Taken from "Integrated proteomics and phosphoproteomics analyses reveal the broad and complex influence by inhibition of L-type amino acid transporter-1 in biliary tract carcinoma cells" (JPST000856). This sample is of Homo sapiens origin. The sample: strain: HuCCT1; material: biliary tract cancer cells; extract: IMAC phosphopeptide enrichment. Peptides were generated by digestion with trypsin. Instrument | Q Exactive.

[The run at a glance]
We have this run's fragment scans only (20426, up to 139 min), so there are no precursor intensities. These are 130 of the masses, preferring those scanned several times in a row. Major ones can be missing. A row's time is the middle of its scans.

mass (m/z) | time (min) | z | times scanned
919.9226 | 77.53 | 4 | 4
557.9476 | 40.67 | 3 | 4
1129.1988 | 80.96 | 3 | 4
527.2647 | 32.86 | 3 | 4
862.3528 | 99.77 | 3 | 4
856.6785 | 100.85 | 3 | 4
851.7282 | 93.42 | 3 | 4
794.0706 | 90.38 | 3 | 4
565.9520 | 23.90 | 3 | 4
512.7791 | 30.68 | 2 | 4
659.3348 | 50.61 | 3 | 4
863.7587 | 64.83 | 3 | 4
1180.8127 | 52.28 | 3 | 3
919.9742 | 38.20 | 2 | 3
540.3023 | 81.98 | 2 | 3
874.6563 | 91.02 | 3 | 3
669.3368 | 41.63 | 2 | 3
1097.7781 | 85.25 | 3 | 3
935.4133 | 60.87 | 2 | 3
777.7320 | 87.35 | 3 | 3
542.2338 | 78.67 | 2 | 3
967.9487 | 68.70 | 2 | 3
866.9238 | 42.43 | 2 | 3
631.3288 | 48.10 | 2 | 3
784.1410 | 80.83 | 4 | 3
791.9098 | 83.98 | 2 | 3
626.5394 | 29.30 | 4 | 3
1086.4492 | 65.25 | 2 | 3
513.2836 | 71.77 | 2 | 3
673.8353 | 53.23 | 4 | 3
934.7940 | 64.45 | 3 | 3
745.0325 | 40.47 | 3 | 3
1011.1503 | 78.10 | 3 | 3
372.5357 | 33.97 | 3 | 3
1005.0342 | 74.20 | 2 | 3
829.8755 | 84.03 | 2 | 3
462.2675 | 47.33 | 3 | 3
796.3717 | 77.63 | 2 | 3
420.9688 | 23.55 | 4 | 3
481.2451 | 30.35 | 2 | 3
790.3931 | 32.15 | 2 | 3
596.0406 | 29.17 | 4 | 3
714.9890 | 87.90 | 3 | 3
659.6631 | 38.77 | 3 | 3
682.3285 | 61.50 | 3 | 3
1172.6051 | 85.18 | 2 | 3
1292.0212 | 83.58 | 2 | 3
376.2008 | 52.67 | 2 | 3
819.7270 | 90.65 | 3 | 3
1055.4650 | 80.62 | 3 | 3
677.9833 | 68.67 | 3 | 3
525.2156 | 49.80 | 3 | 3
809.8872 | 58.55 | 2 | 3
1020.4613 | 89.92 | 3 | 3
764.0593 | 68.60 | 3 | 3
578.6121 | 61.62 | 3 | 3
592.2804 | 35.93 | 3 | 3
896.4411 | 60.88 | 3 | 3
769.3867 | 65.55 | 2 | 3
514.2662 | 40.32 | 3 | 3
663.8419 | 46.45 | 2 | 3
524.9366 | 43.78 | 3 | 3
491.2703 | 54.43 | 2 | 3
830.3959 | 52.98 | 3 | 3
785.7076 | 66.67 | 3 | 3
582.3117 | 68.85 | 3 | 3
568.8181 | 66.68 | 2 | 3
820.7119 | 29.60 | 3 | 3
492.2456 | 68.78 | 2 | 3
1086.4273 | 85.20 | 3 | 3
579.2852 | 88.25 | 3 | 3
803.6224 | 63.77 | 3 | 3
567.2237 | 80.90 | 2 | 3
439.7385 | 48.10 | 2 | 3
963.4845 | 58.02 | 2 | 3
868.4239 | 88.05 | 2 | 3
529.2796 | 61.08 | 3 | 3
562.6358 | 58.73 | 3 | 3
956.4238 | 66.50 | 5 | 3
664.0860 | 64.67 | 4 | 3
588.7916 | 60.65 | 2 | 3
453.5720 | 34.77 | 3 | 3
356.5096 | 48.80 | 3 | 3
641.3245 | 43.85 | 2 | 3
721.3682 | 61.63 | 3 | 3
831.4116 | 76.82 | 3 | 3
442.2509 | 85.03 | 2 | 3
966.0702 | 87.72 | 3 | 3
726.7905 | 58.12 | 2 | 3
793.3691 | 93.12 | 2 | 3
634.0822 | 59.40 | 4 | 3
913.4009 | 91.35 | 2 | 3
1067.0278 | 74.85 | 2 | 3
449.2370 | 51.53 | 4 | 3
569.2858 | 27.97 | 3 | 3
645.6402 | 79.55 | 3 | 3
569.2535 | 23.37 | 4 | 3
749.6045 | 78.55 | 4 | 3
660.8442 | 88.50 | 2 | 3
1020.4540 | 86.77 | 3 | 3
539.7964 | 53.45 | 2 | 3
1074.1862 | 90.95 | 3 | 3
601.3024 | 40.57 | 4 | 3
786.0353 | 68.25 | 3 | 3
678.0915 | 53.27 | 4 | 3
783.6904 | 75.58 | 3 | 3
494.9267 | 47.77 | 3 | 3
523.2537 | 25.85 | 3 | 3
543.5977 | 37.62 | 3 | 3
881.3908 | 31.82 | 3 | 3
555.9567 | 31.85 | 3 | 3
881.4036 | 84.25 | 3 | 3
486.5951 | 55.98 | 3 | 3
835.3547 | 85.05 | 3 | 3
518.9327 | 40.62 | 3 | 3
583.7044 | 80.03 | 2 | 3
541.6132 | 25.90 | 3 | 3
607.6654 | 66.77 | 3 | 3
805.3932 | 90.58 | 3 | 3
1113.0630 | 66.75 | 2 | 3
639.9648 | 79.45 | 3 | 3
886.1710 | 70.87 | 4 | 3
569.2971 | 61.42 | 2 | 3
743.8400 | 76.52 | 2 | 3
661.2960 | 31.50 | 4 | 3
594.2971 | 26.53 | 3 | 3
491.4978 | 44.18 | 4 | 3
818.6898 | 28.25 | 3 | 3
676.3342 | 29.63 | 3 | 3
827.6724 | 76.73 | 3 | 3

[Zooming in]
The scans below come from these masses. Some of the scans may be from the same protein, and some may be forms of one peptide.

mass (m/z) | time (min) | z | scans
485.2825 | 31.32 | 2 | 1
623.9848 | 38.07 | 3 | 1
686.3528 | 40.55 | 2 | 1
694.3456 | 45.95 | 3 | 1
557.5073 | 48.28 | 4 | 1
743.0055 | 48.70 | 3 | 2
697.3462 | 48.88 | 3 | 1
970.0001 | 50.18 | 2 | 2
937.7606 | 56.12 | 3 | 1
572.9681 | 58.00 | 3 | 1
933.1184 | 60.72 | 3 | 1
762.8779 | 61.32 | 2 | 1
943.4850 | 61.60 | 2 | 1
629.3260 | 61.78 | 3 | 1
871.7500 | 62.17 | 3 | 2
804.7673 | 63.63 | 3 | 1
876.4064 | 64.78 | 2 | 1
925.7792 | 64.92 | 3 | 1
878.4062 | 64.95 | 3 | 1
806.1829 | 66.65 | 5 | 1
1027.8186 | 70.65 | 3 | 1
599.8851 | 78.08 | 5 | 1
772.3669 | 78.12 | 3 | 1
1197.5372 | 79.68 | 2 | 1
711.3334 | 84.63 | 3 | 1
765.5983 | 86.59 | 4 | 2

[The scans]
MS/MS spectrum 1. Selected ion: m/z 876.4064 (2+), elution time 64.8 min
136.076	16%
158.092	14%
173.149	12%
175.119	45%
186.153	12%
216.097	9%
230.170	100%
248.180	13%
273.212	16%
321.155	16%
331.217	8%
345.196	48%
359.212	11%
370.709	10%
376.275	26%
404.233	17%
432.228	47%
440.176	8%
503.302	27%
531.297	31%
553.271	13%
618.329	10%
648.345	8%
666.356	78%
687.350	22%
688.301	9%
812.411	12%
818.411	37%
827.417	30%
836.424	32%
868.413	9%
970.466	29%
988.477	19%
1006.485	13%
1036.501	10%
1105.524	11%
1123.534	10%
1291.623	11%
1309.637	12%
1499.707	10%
Candidate: [+229.1629]-DSVSS[+79.9663]VSDISQYR
Estimated confidence: 95%
Source protein: Epidermal growth factor receptor kinase substrate 8 (EPS8, Q12929)
Assigned peaks: 175.119 -> y(1), 553.271 -> y(4), 666.356 -> y(5), 868.413 -> y(7), 345.196 -> b(1), 432.228 -> b(2), 531.297 -> b(3), 618.329 -> b(4), 158.092 -> y(1)-17, 321.155 -> y(2)-17, 648.345 -> y(5)-18, 1036.501 -> y(9)-98, 1123.534 -> y(10)-98, 1309.637 -> y(12)-98, 687.350 -> b(5)-98, 988.477 -> b(8)-98, 404.233 -> a(2), 503.302 -> a(3), 827.417 -> prec-98^2, 216.097 -> internal SQ, 136.076 -> imm Y, 230.170 -> tag ion

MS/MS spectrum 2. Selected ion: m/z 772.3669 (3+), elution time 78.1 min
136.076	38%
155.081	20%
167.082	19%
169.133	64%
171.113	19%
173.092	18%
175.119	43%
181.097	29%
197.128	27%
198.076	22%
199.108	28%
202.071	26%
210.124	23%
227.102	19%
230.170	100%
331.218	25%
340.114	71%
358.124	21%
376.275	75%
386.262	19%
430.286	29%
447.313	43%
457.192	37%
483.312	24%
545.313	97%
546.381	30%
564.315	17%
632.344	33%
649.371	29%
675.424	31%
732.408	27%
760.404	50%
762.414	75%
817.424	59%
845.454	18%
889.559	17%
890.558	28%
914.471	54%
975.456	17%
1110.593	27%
Candidate: [+229.1629]-TVDSQGPTPVC[+57.0215]T[+79.9663]PTFLER isolated at M+1
Estimated confidence: 90%
Other candidates: [+229.1629]-TVDSQGPT[+79.9663]PVC[+57.0215]TPTFLER isolated at M+1 - 5%
Same sequence; the site is what is uncertain.
Source protein: MKI67 FHA domain-interacting nucleolar phosphoprotein (NIFK, Q9BYG3)
Assigned peaks for the first candidate: 175.119 -> y(1), 564.315 -> y(4), 762.414 -> y(6), 331.218 -> b(1), 430.286 -> b(2), 545.313 -> b(3), 632.344 -> b(4), 760.404 -> b(5), 817.424 -> b(6), 914.471 -> b(7), 845.454 -> y(7)-98, 732.408 -> a(5), 230.170 -> tag ion

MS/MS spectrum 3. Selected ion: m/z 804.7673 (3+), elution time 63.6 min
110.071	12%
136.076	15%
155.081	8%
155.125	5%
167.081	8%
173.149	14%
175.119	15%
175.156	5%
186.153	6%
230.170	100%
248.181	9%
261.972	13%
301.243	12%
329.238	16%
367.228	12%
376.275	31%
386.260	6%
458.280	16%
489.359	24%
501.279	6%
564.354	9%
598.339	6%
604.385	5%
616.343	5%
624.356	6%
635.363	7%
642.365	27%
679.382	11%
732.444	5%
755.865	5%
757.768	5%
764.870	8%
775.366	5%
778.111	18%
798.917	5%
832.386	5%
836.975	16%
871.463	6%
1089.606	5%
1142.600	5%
Candidate: [+229.1629]-VQ[+0.9840]T[+79.9663]TPK[+229.1629]VEEEQDLK[+229.1629]
Estimated confidence: 85%
Source protein: Formin-binding protein 4 (FNBP4, Q8N3X1)
Assigned peaks: 376.275 -> y(1), 489.359 -> y(2), 604.385 -> y(3), 732.444 -> y(4), 836.975 -> y(10)^2, 329.238 -> b(1), 458.280 -> b(2), 642.365 -> b(4)-98, 301.243 -> a(1), 230.170 -> tag ion

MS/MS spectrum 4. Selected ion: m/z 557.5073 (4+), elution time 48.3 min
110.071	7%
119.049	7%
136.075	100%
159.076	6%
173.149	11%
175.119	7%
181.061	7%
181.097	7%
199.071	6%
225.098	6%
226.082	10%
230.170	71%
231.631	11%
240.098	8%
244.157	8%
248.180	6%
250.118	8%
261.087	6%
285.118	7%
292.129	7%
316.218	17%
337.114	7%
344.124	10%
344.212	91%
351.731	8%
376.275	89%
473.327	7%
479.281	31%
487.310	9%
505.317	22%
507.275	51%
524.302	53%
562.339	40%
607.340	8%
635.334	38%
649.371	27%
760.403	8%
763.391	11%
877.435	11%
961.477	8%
Candidate: [+229.1629]-NYQQNYQNS[+79.9663]ESGEK[+229.1629]
Estimated confidence: 80%
Other candidates: [+229.1629]-NYQQNY[+79.9663]QNSESGEK[+229.1629] - 20%
Same sequence; the site is what is uncertain.
Source protein: Y-box-binding protein 1 (YBX1, P67809)
Assigned peaks for the first candidate: 376.275 -> y(1), 505.317 -> y(2), 562.339 -> y(3), 649.371 -> y(4), 344.212 -> b(1), 507.275 -> b(2), 635.334 -> b(3), 763.391 -> b(4), 877.435 -> b(5), 487.310 -> y(2)-18, 244.157 -> y(2)-18^2, 760.403 -> y(5)-18, 961.477 -> y(7)-98, 316.218 -> a(1), 479.281 -> a(2), 607.340 -> a(3), 292.129 -> internal YQ, 136.075 -> imm Y, 230.170 -> tag ion

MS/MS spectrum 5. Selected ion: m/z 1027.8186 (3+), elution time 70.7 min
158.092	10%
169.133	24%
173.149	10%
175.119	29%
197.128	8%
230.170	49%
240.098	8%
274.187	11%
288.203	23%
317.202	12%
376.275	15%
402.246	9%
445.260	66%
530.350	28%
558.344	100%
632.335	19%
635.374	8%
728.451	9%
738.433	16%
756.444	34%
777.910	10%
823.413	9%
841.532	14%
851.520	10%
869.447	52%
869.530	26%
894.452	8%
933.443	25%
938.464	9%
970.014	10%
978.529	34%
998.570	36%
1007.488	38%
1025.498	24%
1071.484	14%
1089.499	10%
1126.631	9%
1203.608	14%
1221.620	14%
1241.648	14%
Candidate: [+229.1629]-SQLPTLEQDGGTQNPVSS[+79.9663]PGM[+15.9949]SQELR
Estimated confidence: 80%
Other candidates: [+229.1629]-SQLPTLEQDGGTQNPVS[+79.9663]SPGM[+15.9949]SQELR - 15%
Same sequence; the site is what is uncertain.
Source protein: Transcriptional coactivator YAP1 (YAP1, P46937)
Assigned peaks for the first candidate: 175.119 -> y(1), 288.203 -> y(2), 632.335 -> y(5), 933.443 -> y(8), 317.202 -> b(1), 445.260 -> b(2), 558.344 -> b(3), 756.444 -> b(5), 869.530 -> b(6), 998.570 -> b(7), 1126.631 -> b(8), 1241.648 -> b(9), 158.092 -> y(1)-17, 869.447 -> y(8)-64, 1089.499 -> y(10)-98, 738.433 -> b(5)-18, 851.520 -> b(6)-18, 530.350 -> a(3), 728.451 -> a(5), 841.532 -> a(6), 169.133 -> internal PV-28, 197.128 -> internal PV, 230.170 -> tag ion

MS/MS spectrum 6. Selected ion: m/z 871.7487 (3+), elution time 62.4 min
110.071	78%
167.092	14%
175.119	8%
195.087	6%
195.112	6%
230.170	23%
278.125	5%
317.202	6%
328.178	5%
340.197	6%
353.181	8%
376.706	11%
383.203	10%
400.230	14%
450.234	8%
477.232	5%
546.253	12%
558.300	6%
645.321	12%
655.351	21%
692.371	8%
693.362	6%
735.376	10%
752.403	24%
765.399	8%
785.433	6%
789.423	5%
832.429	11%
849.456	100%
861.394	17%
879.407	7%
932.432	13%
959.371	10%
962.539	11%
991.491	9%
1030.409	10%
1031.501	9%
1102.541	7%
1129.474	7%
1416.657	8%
Candidate: [+229.1629]-SC[+57.0215]S[+79.9663]VTDAVAEQGHLPPPSAPAGR
Estimated confidence: 90%
Other candidates: [+229.1629]-SC[+57.0215]SVT[+79.9663]DAVAEQGHLPPPSAPAGR - 5%
Same sequence; the site is what is uncertain.
Source protein: E3 ubiquitin-protein ligase NEDD4-like (NEDD4L, Q96PU5)
Assigned peaks for the first candidate: 175.119 -> y(1), 400.230 -> y(4), 558.300 -> y(6), 655.351 -> y(7), 328.178 -> y(7)^2, 752.403 -> y(8), 376.706 -> y(8)^2, 849.456 -> y(9), 962.539 -> y(10), 317.202 -> b(1), 477.232 -> b(2), 959.371 -> b(6), 1030.409 -> b(7), 1129.474 -> b(8), 383.203 -> y(4)-17, 735.376 -> y(8)-17, 832.429 -> y(9)-17, 546.253 -> b(3)-98, 645.321 -> b(4)-98, 861.394 -> b(6)-98, 932.432 -> b(7)-98, 1031.501 -> b(8)-98, 1102.541 -> b(9)-98, 1416.657 -> b(12)-98, 167.092 -> internal GH-28, 195.087 -> internal GH, 195.112 -> internal PP, 353.181 -> internal PPSA, 450.234 -> internal PPPSA, 110.071 -> imm H, 230.170 -> tag ion

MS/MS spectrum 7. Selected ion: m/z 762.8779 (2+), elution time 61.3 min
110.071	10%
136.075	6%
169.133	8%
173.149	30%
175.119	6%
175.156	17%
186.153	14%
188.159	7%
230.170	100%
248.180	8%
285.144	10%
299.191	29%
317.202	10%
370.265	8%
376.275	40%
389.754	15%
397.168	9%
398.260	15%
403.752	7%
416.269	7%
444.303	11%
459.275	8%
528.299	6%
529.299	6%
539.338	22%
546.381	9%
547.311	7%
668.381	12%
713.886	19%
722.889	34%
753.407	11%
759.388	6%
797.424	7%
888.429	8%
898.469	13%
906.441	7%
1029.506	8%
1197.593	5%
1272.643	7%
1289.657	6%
Candidate: [+229.1629]-S[+79.9663]VMTEEYK[+229.1629]
Estimated confidence: 99%
Source protein: Far upstream element-binding protein 1 (FUBP1, Q96AE4)
Assigned peaks: 376.275 -> y(1), 539.338 -> y(2), 668.381 -> y(3), 797.424 -> y(4), 898.469 -> y(5), 1029.506 -> y(6), 397.168 -> b(1), 398.260 -> b(2)-98, 529.299 -> b(3)-98, 759.388 -> b(5)-98, 888.429 -> b(6)-98, 713.886 -> prec-98^2, 136.075 -> imm Y, 230.170 -> tag ion

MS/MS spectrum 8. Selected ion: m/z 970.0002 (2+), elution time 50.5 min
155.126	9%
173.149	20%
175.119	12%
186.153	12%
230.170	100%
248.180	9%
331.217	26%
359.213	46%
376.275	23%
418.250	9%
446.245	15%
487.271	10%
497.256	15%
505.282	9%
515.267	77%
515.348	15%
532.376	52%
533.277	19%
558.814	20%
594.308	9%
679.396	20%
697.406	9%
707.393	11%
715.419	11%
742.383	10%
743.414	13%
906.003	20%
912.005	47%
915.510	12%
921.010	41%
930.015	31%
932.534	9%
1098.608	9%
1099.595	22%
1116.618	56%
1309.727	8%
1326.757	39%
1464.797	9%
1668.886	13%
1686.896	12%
Candidate: [+229.1629]-ESS[+79.9663]PIPSPTSDRK[+229.1629]
Estimated confidence: 99%
Source protein: Spectrin beta chain, non-erythrocytic 1 (SPTBN1, Q01082)
Assigned peaks: 376.275 -> y(1), 532.376 -> y(2), 932.534 -> y(6), 1116.618 -> y(8), 558.814 -> y(8)^2, 1326.757 -> y(10), 359.213 -> b(1), 446.245 -> b(2), 515.348 -> y(2)-17, 915.510 -> y(6)-17, 1098.608 -> y(8)-18, 1099.595 -> y(8)-17, 1309.727 -> y(10)-17, 515.267 -> b(3)-98, 331.217 -> a(1), 418.250 -> a(2), 921.010 -> prec-98^2, 230.170 -> tag ion

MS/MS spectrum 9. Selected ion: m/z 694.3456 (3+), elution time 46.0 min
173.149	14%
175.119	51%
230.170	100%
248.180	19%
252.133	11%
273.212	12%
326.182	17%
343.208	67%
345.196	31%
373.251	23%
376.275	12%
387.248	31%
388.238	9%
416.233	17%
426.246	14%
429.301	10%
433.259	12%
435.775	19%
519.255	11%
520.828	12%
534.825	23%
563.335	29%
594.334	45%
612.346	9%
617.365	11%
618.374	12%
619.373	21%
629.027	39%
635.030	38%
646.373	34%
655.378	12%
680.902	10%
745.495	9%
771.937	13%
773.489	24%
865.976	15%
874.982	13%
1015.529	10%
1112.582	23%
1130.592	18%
Candidate: [+229.1629]-DAK[+229.1629]PPTGPS[+79.9663]PAT[+79.9663]PAR
Estimated confidence: 99%
Source protein: P2Y purinoceptor 2 (P2RY2, P41231)
Assigned peaks: 175.119 -> y(1), 343.208 -> y(3), 345.196 -> b(1), 416.233 -> b(2), 773.489 -> b(3), 387.248 -> b(3)^2, 435.775 -> b(4)^2, 534.825 -> b(6)^2, 563.335 -> b(7)^2, 326.182 -> y(3)-17, 426.246 -> y(4)-98, 594.334 -> y(6)-98, 646.373 -> b(9)-98^2, 388.238 -> a(2), 745.495 -> a(3), 429.301 -> internal AK[+229.1629], 230.170 -> tag ion

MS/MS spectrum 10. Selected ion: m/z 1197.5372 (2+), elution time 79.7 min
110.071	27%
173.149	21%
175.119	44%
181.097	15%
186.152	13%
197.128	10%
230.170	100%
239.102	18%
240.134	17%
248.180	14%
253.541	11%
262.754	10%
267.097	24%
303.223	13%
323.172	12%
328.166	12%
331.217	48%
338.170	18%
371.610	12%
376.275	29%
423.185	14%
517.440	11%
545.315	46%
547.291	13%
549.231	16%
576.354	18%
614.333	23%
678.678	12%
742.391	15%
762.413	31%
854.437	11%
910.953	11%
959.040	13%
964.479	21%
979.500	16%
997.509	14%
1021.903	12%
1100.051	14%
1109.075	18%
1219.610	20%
Candidate: [+229.1629]-TVDS[+79.9663]QGPT[+79.9663]PVC[+57.0215]TPTFLER
Estimated confidence: 45%
Other candidates: [+229.1629]-TVDS[+79.9663]QGPTPVC[+57.0215]T[+79.9663]PTFLER - 25%; [+229.1629]-TVDSQGPT[+79.9663]PVC[+57.0215]T[+79.9663]PTFLER - 20%
Same sequence; the site is what is uncertain.
Source protein: MKI67 FHA domain-interacting nucleolar phosphoprotein (NIFK, Q9BYG3)
Assigned peaks for the first candidate: 175.119 -> y(1), 762.413 -> y(6), 1219.610 -> y(10), 331.217 -> b(1), 545.315 -> b(3), 547.291 -> y(4)-17, 614.333 -> b(4)-98, 742.391 -> b(5)-98, 303.223 -> a(1), 230.170 -> tag ion

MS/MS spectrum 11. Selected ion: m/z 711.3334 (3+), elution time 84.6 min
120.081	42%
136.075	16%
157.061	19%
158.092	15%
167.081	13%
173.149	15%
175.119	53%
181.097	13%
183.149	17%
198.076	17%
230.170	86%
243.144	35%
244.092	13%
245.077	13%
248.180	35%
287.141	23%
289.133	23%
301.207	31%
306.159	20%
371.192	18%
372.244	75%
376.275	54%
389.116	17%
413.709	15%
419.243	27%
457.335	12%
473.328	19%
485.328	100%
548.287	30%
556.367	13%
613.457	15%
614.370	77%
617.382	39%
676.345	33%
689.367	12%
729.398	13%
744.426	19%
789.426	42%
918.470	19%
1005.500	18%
Candidate: [+229.1629]-AALEDS[+79.9663]SGSSELQEIMR
Estimated confidence: 50%
Other candidates: [+229.1629]-AALEDSS[+79.9663]GSSELQEIMR - 25%; [+229.1629]-AALEDSSGS[+79.9663]SELQEIMR - 20%
Same sequence; the site is what is uncertain.
Source protein: Epidermal growth factor receptor kinase substrate 8 (EPS8, Q12929)
Assigned peaks for the first candidate: 175.119 -> y(1), 306.159 -> y(2), 419.243 -> y(3), 548.287 -> y(4), 676.345 -> y(5), 789.426 -> y(6), 918.470 -> y(7), 1005.500 -> y(8), 301.207 -> b(1), 372.244 -> b(2), 485.328 -> b(3), 614.370 -> b(4), 729.398 -> b(5), 158.092 -> y(1)-17, 289.133 -> y(2)-17, 457.335 -> a(3), 245.077 -> internal ED, 371.192 -> internal ELQ, 230.170 -> tag ion

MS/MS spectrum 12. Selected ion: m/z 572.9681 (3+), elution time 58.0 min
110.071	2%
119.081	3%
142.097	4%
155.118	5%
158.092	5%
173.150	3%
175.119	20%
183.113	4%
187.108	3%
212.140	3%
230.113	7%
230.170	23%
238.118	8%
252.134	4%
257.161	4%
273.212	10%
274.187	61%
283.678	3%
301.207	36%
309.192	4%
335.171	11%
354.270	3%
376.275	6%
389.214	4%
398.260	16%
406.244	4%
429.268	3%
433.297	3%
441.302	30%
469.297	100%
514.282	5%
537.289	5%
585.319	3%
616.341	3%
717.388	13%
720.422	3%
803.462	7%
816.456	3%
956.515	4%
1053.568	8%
Candidate: [+229.1629]-APAPPGT[+79.9663]VTQVDVR
Estimated confidence: 99%
Source protein: Epidermal growth factor receptor kinase substrate 8 (EPS8, Q12929)
Assigned peaks: 175.119 -> y(1), 274.187 -> y(2), 389.214 -> y(3), 616.341 -> y(5), 717.388 -> y(6), 816.456 -> y(7), 301.207 -> b(1), 398.260 -> b(2), 469.297 -> b(3), 720.422 -> b(6), 158.092 -> y(1)-17, 257.161 -> y(2)-17, 956.515 -> y(9)-98, 1053.568 -> y(10)-98, 803.462 -> b(7)-98, 273.212 -> a(1), 441.302 -> a(3), 230.113 -> internal TQ, 252.134 -> internal PPG, 230.170 -> tag ion

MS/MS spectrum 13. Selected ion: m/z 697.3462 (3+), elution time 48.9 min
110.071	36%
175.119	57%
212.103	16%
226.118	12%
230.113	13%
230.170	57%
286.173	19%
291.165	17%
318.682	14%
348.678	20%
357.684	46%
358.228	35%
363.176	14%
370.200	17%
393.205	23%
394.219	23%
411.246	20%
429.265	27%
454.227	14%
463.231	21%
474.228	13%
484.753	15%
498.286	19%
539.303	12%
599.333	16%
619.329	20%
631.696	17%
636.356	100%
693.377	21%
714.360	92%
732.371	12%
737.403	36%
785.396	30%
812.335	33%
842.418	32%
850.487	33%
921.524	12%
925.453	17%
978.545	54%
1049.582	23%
Candidate: [+229.1629]-QAS[+79.9663]TDAGTAGALTPQHVR
Estimated confidence: 90%
Other candidates: [+229.1629]-QAST[+79.9663]DAGTAGALTPQHVR - 10%
Same sequence; the site is what is uncertain.
Source protein: Transcriptional coactivator YAP1 (YAP1, P46937)
Assigned peaks for the first candidate: 175.119 -> y(1), 411.246 -> y(3), 539.303 -> y(4), 636.356 -> y(5), 318.682 -> y(5)^2, 737.403 -> y(6), 850.487 -> y(7), 921.524 -> y(8), 978.545 -> y(9), 1049.582 -> y(10), 358.228 -> b(1), 429.265 -> b(2), 812.335 -> b(5), 394.219 -> y(3)-17, 619.329 -> y(5)-17, 498.286 -> b(3)-98, 599.333 -> b(4)-98, 714.360 -> b(5)-98, 785.396 -> b(6)-98, 842.418 -> b(7)-98, 212.103 -> internal AGT-18, 226.118 -> internal PQ, 230.113 -> internal AGT, 286.173 -> internal ALT, 363.176 -> internal PQH, 110.071 -> imm H, 230.170 -> tag ion

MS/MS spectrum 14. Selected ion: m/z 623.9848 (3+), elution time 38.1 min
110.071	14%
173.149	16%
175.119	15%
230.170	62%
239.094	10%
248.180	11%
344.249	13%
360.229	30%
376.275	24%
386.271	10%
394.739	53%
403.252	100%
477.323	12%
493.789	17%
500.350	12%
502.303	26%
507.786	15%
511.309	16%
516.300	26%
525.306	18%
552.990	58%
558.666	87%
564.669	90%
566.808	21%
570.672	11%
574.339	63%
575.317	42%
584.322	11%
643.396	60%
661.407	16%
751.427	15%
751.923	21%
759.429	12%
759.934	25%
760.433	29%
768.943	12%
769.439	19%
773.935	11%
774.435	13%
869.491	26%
Candidate: [+229.1629]-RRPPS[+79.9663]PEPS[+79.9663]TK[+229.1629]
Estimated confidence: 95%
Source protein: Spectrin beta chain, non-erythrocytic 1 (SPTBN1, Q01082)
Assigned peaks: 376.275 -> y(1), 477.323 -> y(2), 386.271 -> b(1), 643.396 -> y(4)-98, 869.491 -> y(6)-98, 360.229 -> b(4)-17^2, 403.252 -> b(5)-98^2, 516.300 -> b(7)-98^2, 230.170 -> tag ion

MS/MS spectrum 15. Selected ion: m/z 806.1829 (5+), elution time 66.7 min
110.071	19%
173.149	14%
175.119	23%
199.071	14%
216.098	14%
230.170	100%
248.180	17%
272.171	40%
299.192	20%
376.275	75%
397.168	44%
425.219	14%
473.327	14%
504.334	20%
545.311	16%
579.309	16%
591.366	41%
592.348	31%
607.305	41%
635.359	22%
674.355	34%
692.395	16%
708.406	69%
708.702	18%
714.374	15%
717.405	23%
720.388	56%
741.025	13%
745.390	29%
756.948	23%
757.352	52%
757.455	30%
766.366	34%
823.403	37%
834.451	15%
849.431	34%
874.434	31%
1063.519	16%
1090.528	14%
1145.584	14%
Candidate: [+229.1629]-VSEEAESQQQWDTSK[+229.1629]GEQVSQNGLPAEQGS[+79.9663]PR isolated at M+2
Estimated confidence: 35%
Other candidates: [+229.1629]-VSEEAESQQQWDTSK[+229.1629]GEQVSQN[+0.9840]GLPAEQGS[+79.9663]PR isolated at M+1 - 15%
The extra dalton could be deamidation or an isotope peak.
Source protein: Spectrin beta chain, non-erythrocytic 1 (SPTBN1, Q01082), if the peptide is right
Assigned peaks for the first candidate: 175.119 -> y(1), 272.171 -> y(2), 545.311 -> b(3), 674.355 -> b(4), 745.390 -> b(5), 874.434 -> b(6), 823.403 -> y(8)-98, 230.170 -> tag ion

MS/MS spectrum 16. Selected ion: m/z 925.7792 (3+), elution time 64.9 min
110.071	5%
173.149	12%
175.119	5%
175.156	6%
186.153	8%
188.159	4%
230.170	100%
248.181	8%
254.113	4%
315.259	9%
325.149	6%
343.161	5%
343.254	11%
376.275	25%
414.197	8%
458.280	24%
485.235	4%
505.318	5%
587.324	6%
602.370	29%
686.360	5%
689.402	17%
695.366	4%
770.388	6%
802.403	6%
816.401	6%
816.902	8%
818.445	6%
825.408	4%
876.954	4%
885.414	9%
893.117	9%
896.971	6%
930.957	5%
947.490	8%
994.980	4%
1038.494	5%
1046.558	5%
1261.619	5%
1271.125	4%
Candidate: [+229.1629]-IDENS[+79.9663]DK[+229.1629]EMEVEESPEK[+229.1629]
Estimated confidence: 99%
Source protein: Formin-binding protein 4 (FNBP4, Q8N3X1)
Assigned peaks: 376.275 -> y(1), 505.318 -> y(2), 602.370 -> y(3), 689.402 -> y(4), 818.445 -> y(5), 947.490 -> y(6), 1046.558 -> y(7), 896.971 -> y(11)^2, 343.254 -> b(1), 458.280 -> b(2), 587.324 -> b(3), 770.388 -> b(5)-98, 885.414 -> b(6)-98, 686.360 -> b(8)-98^2, 816.401 -> b(10)-98^2, 994.980 -> b(13)-98^2, 1038.494 -> b(14)-98^2, 315.259 -> a(1), 893.117 -> prec-98^3, 230.170 -> tag ion, 816.902 -> b(10)-98^2 isotope

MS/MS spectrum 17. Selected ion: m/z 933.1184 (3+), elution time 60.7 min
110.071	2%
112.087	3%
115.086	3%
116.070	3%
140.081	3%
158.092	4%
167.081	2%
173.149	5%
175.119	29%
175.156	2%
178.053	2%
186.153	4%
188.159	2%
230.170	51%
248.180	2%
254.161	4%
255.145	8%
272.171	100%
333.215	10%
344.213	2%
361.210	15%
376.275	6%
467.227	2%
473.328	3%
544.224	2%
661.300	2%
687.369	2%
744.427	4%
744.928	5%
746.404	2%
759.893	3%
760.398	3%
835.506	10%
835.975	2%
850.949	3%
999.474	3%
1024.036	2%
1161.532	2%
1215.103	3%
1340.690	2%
Candidate: [+229.1629]-MPTQSEEEK[+229.1629]LS[+79.9663]PSPTTEDPR
Estimated confidence: 90%
Source protein: Metastasis-associated protein MTA3 (MTA3, Q9BTC8)
Assigned peaks: 175.119 -> y(1), 272.171 -> y(2), 999.474 -> y(9), 361.210 -> b(1), 687.369 -> b(4), 1161.532 -> b(8), 759.893 -> b(9)^2, 158.092 -> y(1)-17, 254.161 -> y(2)-18, 255.145 -> y(2)-17, 850.949 -> b(11)-98^2, 333.215 -> a(1), 544.224 -> internal PTTED, 112.087 -> imm R-17, 230.170 -> tag ion, 760.398 -> b(9)^2 isotope

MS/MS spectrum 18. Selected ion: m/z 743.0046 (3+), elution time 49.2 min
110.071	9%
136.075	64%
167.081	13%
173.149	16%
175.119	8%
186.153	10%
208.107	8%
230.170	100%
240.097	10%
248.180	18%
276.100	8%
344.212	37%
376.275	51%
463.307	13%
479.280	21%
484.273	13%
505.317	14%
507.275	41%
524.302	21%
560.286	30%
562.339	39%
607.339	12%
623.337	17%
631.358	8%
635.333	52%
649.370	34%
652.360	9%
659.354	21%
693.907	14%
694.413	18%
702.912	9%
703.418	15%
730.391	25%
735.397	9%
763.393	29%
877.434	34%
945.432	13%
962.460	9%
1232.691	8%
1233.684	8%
Candidate: [+229.1629]-NYQQNY[+79.9663]QNSESGEK[+229.1629]
Estimated confidence: 80%
Other candidates: [+229.1629]-NYQQNYQNS[+79.9663]ESGEK[+229.1629] - 15%
Same sequence; the site is what is uncertain.
Source protein: Y-box-binding protein 1 (YBX1, P67809)
Assigned peaks for the first candidate: 376.275 -> y(1), 505.317 -> y(2), 562.339 -> y(3), 649.370 -> y(4), 344.212 -> b(1), 507.275 -> b(2), 635.333 -> b(3), 763.393 -> b(4), 877.434 -> b(5), 631.358 -> y(4)-18, 962.460 -> y(7)-17, 479.280 -> a(2), 607.339 -> a(3), 735.397 -> a(4), 136.075 -> imm Y, 230.170 -> tag ion

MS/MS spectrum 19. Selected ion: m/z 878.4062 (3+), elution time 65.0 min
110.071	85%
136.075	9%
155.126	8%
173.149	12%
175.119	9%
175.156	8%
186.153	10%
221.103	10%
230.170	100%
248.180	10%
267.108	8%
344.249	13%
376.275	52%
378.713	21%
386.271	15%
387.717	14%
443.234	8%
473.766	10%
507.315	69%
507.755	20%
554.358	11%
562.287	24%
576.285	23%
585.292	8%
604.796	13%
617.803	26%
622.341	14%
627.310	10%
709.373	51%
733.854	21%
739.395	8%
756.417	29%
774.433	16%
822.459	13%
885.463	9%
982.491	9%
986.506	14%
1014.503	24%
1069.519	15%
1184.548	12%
Candidate: [+229.1629]-RVS[+79.9663]SDEEHTVDSC[+57.0215]ISDMK[+229.1629]
Estimated confidence: 60%
Other candidates: [+229.1629]-RVSS[+79.9663]DEEHTVDSC[+57.0215]ISDMK[+229.1629] - 40%
Same sequence; the site is what is uncertain.
Source protein: Ubiquitin carboxyl-terminal hydrolase 34 (USP34, Q70CQ2)
Assigned peaks for the first candidate: 376.275 -> y(1), 507.315 -> y(2), 622.341 -> y(3), 709.373 -> y(4), 822.459 -> y(5), 982.491 -> y(6), 1069.519 -> y(7), 1184.548 -> y(8), 386.271 -> b(1), 554.358 -> b(3)-98, 756.417 -> b(5)-98, 378.713 -> b(5)-98^2, 885.463 -> b(6)-98, 443.234 -> b(6)-98^2, 1014.503 -> b(7)-98, 507.755 -> b(7)-98^2, 576.285 -> b(8)-98^2, 733.854 -> b(11)-98^2, 267.108 -> internal EH, 110.071 -> imm H, 230.170 -> tag ion

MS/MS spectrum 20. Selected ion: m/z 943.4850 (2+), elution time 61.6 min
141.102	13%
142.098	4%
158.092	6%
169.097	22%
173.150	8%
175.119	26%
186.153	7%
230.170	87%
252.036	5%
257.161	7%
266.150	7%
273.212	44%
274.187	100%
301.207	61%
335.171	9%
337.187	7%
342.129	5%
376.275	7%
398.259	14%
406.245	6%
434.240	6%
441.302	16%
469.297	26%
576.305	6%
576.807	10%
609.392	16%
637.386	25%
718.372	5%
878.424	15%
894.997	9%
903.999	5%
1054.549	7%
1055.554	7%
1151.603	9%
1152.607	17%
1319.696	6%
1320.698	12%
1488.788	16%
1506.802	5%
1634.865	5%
Compared with scan 12, this peptide measures about 169.07 Da heavier. Recurring here: scan 12's b(1), b(2), b(3), y(1) and y(2).
Candidate: [+229.1629]-APAPAPPGTVT[+79.9663]Q[+0.9840]VDVR
Estimated confidence: 85%
Source protein: Epidermal growth factor receptor kinase substrate 8 (EPS8, Q12929)
Assigned peaks: 175.119 -> y(1), 274.187 -> y(2), 301.207 -> b(1), 398.259 -> b(2), 469.297 -> b(3), 637.386 -> b(5), 158.092 -> y(1)-17, 257.161 -> y(2)-17, 1054.549 -> y(10)-98, 1151.603 -> y(11)-98, 576.305 -> y(11)-98^2, 1319.696 -> y(13)-98, 273.212 -> a(1), 441.302 -> a(3), 609.392 -> a(5), 141.102 -> internal PA-28, 169.097 -> internal PA, 266.150 -> internal PAP, 337.187 -> internal PAPA, 434.240 -> internal PAPAP, 230.170 -> tag ion, 1055.554 -> y(10)-98 isotope

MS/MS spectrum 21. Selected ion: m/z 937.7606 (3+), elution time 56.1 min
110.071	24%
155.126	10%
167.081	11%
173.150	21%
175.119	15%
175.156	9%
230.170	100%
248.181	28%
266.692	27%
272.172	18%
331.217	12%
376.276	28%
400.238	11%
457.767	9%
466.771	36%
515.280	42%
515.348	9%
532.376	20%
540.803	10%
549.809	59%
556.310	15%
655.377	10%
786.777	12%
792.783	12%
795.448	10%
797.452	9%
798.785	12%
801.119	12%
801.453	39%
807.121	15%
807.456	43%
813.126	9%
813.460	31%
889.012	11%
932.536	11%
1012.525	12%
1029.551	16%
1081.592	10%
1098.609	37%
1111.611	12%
Candidate: [+229.1629]-TS[+79.9663]SK[+229.1629]ES[+79.9663]S[+79.9663]PIPS[+79.9663]PTSDRK[+229.1629]
Estimated confidence: 25%
Other candidates: [+229.1629]-TS[+79.9663]S[+79.9663]K[+229.1629]ESS[+79.9663]PIPS[+79.9663]PTSDRK[+229.1629] - 20%; [+229.1629]-TS[+79.9663]S[+79.9663]K[+229.1629]ES[+79.9663]SPIPS[+79.9663]PTSDRK[+229.1629] - 15%; [+229.1629]-TSS[+79.9663]K[+229.1629]ES[+79.9663]S[+79.9663]PIPS[+79.9663]PTSDRK[+229.1629] - 10%
Same sequence; the site is what is uncertain.
Source protein: Spectrin beta chain, non-erythrocytic 1 (SPTBN1, Q01082), if the peptide is right
Assigned peaks for the first candidate: 376.276 -> y(1), 532.376 -> y(2), 266.692 -> y(2)^2, 932.536 -> y(6), 466.771 -> y(6)^2, 331.217 -> b(1), 515.348 -> y(2)-17, 457.767 -> y(6)-18^2, 1098.609 -> y(8)-98, 549.809 -> y(8)-98^2, 400.238 -> b(2)-98, 230.170 -> tag ion

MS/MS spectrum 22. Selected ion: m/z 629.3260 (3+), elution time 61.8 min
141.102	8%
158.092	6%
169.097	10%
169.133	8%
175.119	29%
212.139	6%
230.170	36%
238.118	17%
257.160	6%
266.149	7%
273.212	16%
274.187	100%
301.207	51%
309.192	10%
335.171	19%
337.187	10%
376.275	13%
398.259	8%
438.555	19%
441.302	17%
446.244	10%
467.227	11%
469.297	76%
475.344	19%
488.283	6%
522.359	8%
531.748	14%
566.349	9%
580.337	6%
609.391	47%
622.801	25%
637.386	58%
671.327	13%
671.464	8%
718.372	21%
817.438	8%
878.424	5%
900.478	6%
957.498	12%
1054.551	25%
The same neutral mass as scan 20, in a different charge state and at about the same time. Recurring here: scan 20's b(1), b(2), b(3), b(5), y(1) and y(2).
Candidate: [+229.1629]-APAPAPPGTVT[+79.9663]Q[+0.9840]VDVR
Estimated confidence: 90%
Source protein: Epidermal growth factor receptor kinase substrate 8 (EPS8, Q12929)
Assigned peaks: 175.119 -> y(1), 274.187 -> y(2), 488.283 -> y(4), 301.207 -> b(1), 398.259 -> b(2), 469.297 -> b(3), 566.349 -> b(4), 637.386 -> b(5), 158.092 -> y(1)-17, 257.160 -> y(2)-17, 900.478 -> y(8)-98, 957.498 -> y(9)-98, 1054.551 -> y(10)-98, 273.212 -> a(1), 441.302 -> a(3), 609.391 -> a(5), 141.102 -> internal PA-28, 169.097 -> internal PA, 266.149 -> internal PAP, 337.187 -> internal PAPA, 230.170 -> tag ion

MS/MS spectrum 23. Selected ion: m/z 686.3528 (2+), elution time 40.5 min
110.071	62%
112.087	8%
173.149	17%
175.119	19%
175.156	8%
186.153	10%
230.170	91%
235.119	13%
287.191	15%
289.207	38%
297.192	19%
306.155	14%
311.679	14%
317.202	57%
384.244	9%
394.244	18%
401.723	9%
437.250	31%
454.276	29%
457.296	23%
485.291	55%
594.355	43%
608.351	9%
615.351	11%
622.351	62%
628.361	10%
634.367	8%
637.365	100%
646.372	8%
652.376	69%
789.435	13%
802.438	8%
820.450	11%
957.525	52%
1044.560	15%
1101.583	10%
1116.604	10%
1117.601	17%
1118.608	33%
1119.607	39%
Candidate: [+229.1629]-SPAHPTPLS[+79.9663]R
Estimated confidence: 90%
Other candidates: [+229.1629]-SPAHPT[+79.9663]PLSR - 5%
Same sequence; the site is what is uncertain.
Source protein: Metal transporter CNNM4 (CNNM4, Q6P4Q7)
Assigned peaks for the first candidate: 175.119 -> y(1), 317.202 -> b(1), 485.291 -> b(3), 622.351 -> b(4), 820.450 -> b(6), 454.276 -> y(4)-98, 652.376 -> y(6)-98, 789.435 -> y(7)-98, 957.525 -> y(9)-98, 802.438 -> b(6)-18, 401.723 -> b(6)-18^2, 289.207 -> a(1), 457.296 -> a(3), 594.355 -> a(4), 637.365 -> prec-98^2, 235.119 -> internal HP, 306.155 -> internal PAH, 110.071 -> imm H, 112.087 -> imm R-17, 230.170 -> tag ion

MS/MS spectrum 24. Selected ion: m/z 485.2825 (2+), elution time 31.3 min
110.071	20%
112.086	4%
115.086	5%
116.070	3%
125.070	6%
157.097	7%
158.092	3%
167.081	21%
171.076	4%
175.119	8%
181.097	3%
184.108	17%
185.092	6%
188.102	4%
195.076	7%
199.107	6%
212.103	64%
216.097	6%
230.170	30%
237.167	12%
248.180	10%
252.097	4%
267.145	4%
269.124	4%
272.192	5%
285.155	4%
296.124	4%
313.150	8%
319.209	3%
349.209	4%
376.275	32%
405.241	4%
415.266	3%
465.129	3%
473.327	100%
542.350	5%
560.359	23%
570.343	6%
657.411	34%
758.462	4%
Candidate: [+42.0106]-NGPVSPK[+229.1629]
Estimated confidence: 95%
Source protein: Isoform 3 of MAP7 domain-containing protein 1 (MAP7D1, Q3KQU3-3)
Assigned peaks: 376.275 -> y(1), 473.327 -> y(2), 560.359 -> y(3), 542.350 -> y(3)-18, 230.170 -> tag ion

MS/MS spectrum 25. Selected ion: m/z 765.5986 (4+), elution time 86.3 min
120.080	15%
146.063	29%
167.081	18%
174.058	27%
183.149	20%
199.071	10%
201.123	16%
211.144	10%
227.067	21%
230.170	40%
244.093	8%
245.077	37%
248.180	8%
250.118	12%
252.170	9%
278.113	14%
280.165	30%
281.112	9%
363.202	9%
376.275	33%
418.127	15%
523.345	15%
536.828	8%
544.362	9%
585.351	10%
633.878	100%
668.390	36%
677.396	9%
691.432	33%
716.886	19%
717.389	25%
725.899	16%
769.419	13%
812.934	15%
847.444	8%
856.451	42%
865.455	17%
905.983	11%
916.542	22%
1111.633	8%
Candidate: [+42.0106]-MEDLDQS[+79.9663]PLVSSSDS[+79.9663]PPRPQPAFK[+229.1629]
Estimated confidence: 98%
Source protein: Reticulon-4 (RTN4, Q9NQC3)
Assigned peaks: 376.275 -> y(1), 523.345 -> y(2), 691.432 -> y(4), 916.542 -> y(6), 536.828 -> y(7)^2, 585.351 -> y(8)^2, 633.878 -> y(9)^2, 174.058 -> b(1), 418.127 -> b(3), 668.390 -> y(10)-98^2, 725.899 -> y(11)-98^2, 769.419 -> y(12)-98^2, 812.934 -> y(13)-98^2, 856.451 -> y(14)-98^2, 905.983 -> y(15)-98^2, 146.063 -> a(1), 183.149 -> internal PL-28, 211.144 -> internal PL, 227.067 -> internal ED-18, 244.093 -> internal DQ, 245.077 -> internal ED, 120.080 -> imm F, 230.170 -> tag ion

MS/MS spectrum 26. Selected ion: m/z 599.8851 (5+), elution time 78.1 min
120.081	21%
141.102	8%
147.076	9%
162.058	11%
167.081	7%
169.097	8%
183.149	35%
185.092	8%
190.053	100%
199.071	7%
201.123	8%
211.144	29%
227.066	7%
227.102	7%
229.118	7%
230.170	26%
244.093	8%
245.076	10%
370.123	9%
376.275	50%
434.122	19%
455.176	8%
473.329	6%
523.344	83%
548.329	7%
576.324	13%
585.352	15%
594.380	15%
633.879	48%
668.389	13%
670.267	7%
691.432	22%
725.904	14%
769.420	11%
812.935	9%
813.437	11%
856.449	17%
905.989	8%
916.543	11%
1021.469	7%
Compared with scan 25, the neutral mass is about 63.98 Da lighter. Shared peaks include that scan's y(1), y(2), y(4), y(6), y(8)^2 and y(9)^2.
Candidate: [+42.0106]-M[+15.9949]EDLDQSPLVSSSDS[+79.9663]PPRPQPAFK[+229.1629]
Estimated confidence: 99%
Source protein: Reticulon-4 (RTN4, Q9NQC3)
Assigned peaks: 376.275 -> y(1), 523.344 -> y(2), 594.380 -> y(3), 691.432 -> y(4), 916.543 -> y(6), 585.352 -> y(8)^2, 633.879 -> y(9)^2, 190.053 -> b(1), 434.122 -> b(3), 668.389 -> y(10)-98^2, 725.904 -> y(11)-98^2, 769.420 -> y(12)-98^2, 812.935 -> y(13)-98^2, 856.449 -> y(14)-98^2, 905.989 -> y(15)-98^2, 370.123 -> b(3)-64, 162.058 -> a(1), 141.102 -> internal PA-28, 167.081 -> internal SP-18, 169.097 -> internal PA, 183.149 -> internal PL-28, 185.092 -> internal SP, 201.123 -> internal DL-28, 211.144 -> internal PL, 227.066 -> internal ED-18, 229.118 -> internal DL, 244.093 -> internal DQ, 245.076 -> internal ED, 576.324 -> internal PPRPQ, 120.081 -> imm F, 230.170 -> tag ion, 813.437 -> y(13)-98^2 isotope

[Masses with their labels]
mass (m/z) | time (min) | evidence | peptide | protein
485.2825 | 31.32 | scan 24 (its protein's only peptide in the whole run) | [+42.0106]-NGPVSPK[+229.1629] | MAP7D1 (rests on one peptide)
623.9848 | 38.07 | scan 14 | [+229.1629]-RRPPS[+79.9663]PEPS[+79.9663]TK[+229.1629] | SPTBN1
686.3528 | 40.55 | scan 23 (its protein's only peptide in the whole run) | [+229.1629]-SPAHPTPLS[+79.9663]R (site uncertain) | CNNM4 (rests on one peptide)
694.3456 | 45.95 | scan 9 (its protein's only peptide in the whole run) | [+229.1629]-DAK[+229.1629]PPTGPS[+79.9663]PAT[+79.9663]PAR | P2RY2 (rests on one peptide)
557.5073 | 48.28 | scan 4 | [+229.1629]-NYQQNYQNS[+79.9663]ESGEK[+229.1629] (site uncertain) | YBX1
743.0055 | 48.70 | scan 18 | [+229.1629]-NYQQNY[+79.9663]QNSESGEK[+229.1629] (site uncertain) | YBX1
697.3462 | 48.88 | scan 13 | [+229.1629]-QAS[+79.9663]TDAGTAGALTPQHVR (site uncertain) | YAP1
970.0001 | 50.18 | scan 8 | [+229.1629]-ESS[+79.9663]PIPSPTSDRK[+229.1629] | SPTBN1
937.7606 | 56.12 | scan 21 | [+229.1629]-TS[+79.9663]SK[+229.1629]ES[+79.9663]S[+79.9663]PIPS[+79.9663]PTSDRK[+229.1629] (only a guess) | SPTBN1, if the peptide is right
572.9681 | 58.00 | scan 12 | [+229.1629]-APAPPGT[+79.9663]VTQVDVR | EPS8
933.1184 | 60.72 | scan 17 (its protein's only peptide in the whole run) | [+229.1629]-MPTQSEEEK[+229.1629]LS[+79.9663]PSPTTEDPR | MTA3 (rests on one peptide)
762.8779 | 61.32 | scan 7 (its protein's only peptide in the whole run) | [+229.1629]-S[+79.9663]VMTEEYK[+229.1629] | FUBP1 (rests on one peptide)
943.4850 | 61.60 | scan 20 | [+229.1629]-APAPAPPGTVT[+79.9663]Q[+0.9840]VDVR | EPS8
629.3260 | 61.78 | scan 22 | [+229.1629]-APAPAPPGTVT[+79.9663]Q[+0.9840]VDVR | EPS8
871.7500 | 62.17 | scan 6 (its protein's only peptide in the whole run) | [+229.1629]-SC[+57.0215]S[+79.9663]VTDAVAEQGHLPPPSAPAGR (site uncertain) | NEDD4L (rests on one peptide)
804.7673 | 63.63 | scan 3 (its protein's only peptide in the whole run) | [+229.1629]-VQ[+0.9840]T[+79.9663]TPK[+229.1629]VEEEQDLK[+229.1629] | FNBP4 (rests on one peptide)
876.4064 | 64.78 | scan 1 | [+229.1629]-DSVSS[+79.9663]VSDISQYR | EPS8
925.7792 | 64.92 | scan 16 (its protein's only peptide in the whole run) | [+229.1629]-IDENS[+79.9663]DK[+229.1629]EMEVEESPEK[+229.1629] | FNBP4 (rests on one peptide)
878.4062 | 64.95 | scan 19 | [+229.1629]-RVS[+79.9663]SDEEHTVDSC[+57.0215]ISDMK[+229.1629] (site uncertain) | USP34
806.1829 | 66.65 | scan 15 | [+229.1629]-VSEEAESQQQWDTSK[+229.1629]GEQVSQNGLPAEQGS[+79.9663]PR isolated at M+2 (only a guess) | SPTBN1, if the peptide is right
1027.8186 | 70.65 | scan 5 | [+229.1629]-SQLPTLEQDGGTQNPVSS[+79.9663]PGM[+15.9949]SQELR (site uncertain) | YAP1
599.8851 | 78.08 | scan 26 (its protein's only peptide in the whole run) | [+42.0106]-M[+15.9949]EDLDQSPLVSSSDS[+79.9663]PPRPQPAFK[+229.1629] | RTN4 (rests on one peptide)
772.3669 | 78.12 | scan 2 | [+229.1629]-TVDSQGPTPVC[+57.0215]T[+79.9663]PTFLER isolated at M+1 (site uncertain) | NIFK
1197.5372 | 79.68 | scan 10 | [+229.1629]-TVDS[+79.9663]QGPT[+79.9663]PVC[+57.0215]TPTFLER (site uncertain) | NIFK
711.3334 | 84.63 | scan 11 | [+229.1629]-AALEDS[+79.9663]SGSSELQEIMR (site uncertain) | EPS8
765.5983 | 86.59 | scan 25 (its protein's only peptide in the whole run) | [+42.0106]-MEDLDQS[+79.9663]PLVSSSDS[+79.9663]PPRPQPAFK[+229.1629] | RTN4 (rests on one peptide)

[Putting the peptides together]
- Scans 1, 11, 12, 20 and 22: 4 peptides of Epidermal growth factor receptor kinase substrate 8 (EPS8, Q12929). These scans cover residues 54-66, 215-230 and 782-798 of its 822 residues.
- Scans 3 and 16: 2 peptides of Formin-binding protein 4 (FNBP4, Q8N3X1). These scans cover residues 495-511 and 514-527 of its 1017 residues.
- Scans 5 and 13: 2 peptides of Transcriptional coactivator YAP1 (YAP1, P46937). These scans cover residues 107-124 and 350-375 of its 504 residues.
- Scans 8 and 14: 2 peptides of Spectrin beta chain, non-erythrocytic 1 (SPTBN1, Q01082). These scans cover residues 2098-2108 and 2163-2175 of its 2364 residues. Scans 15 and 21 may belong here too.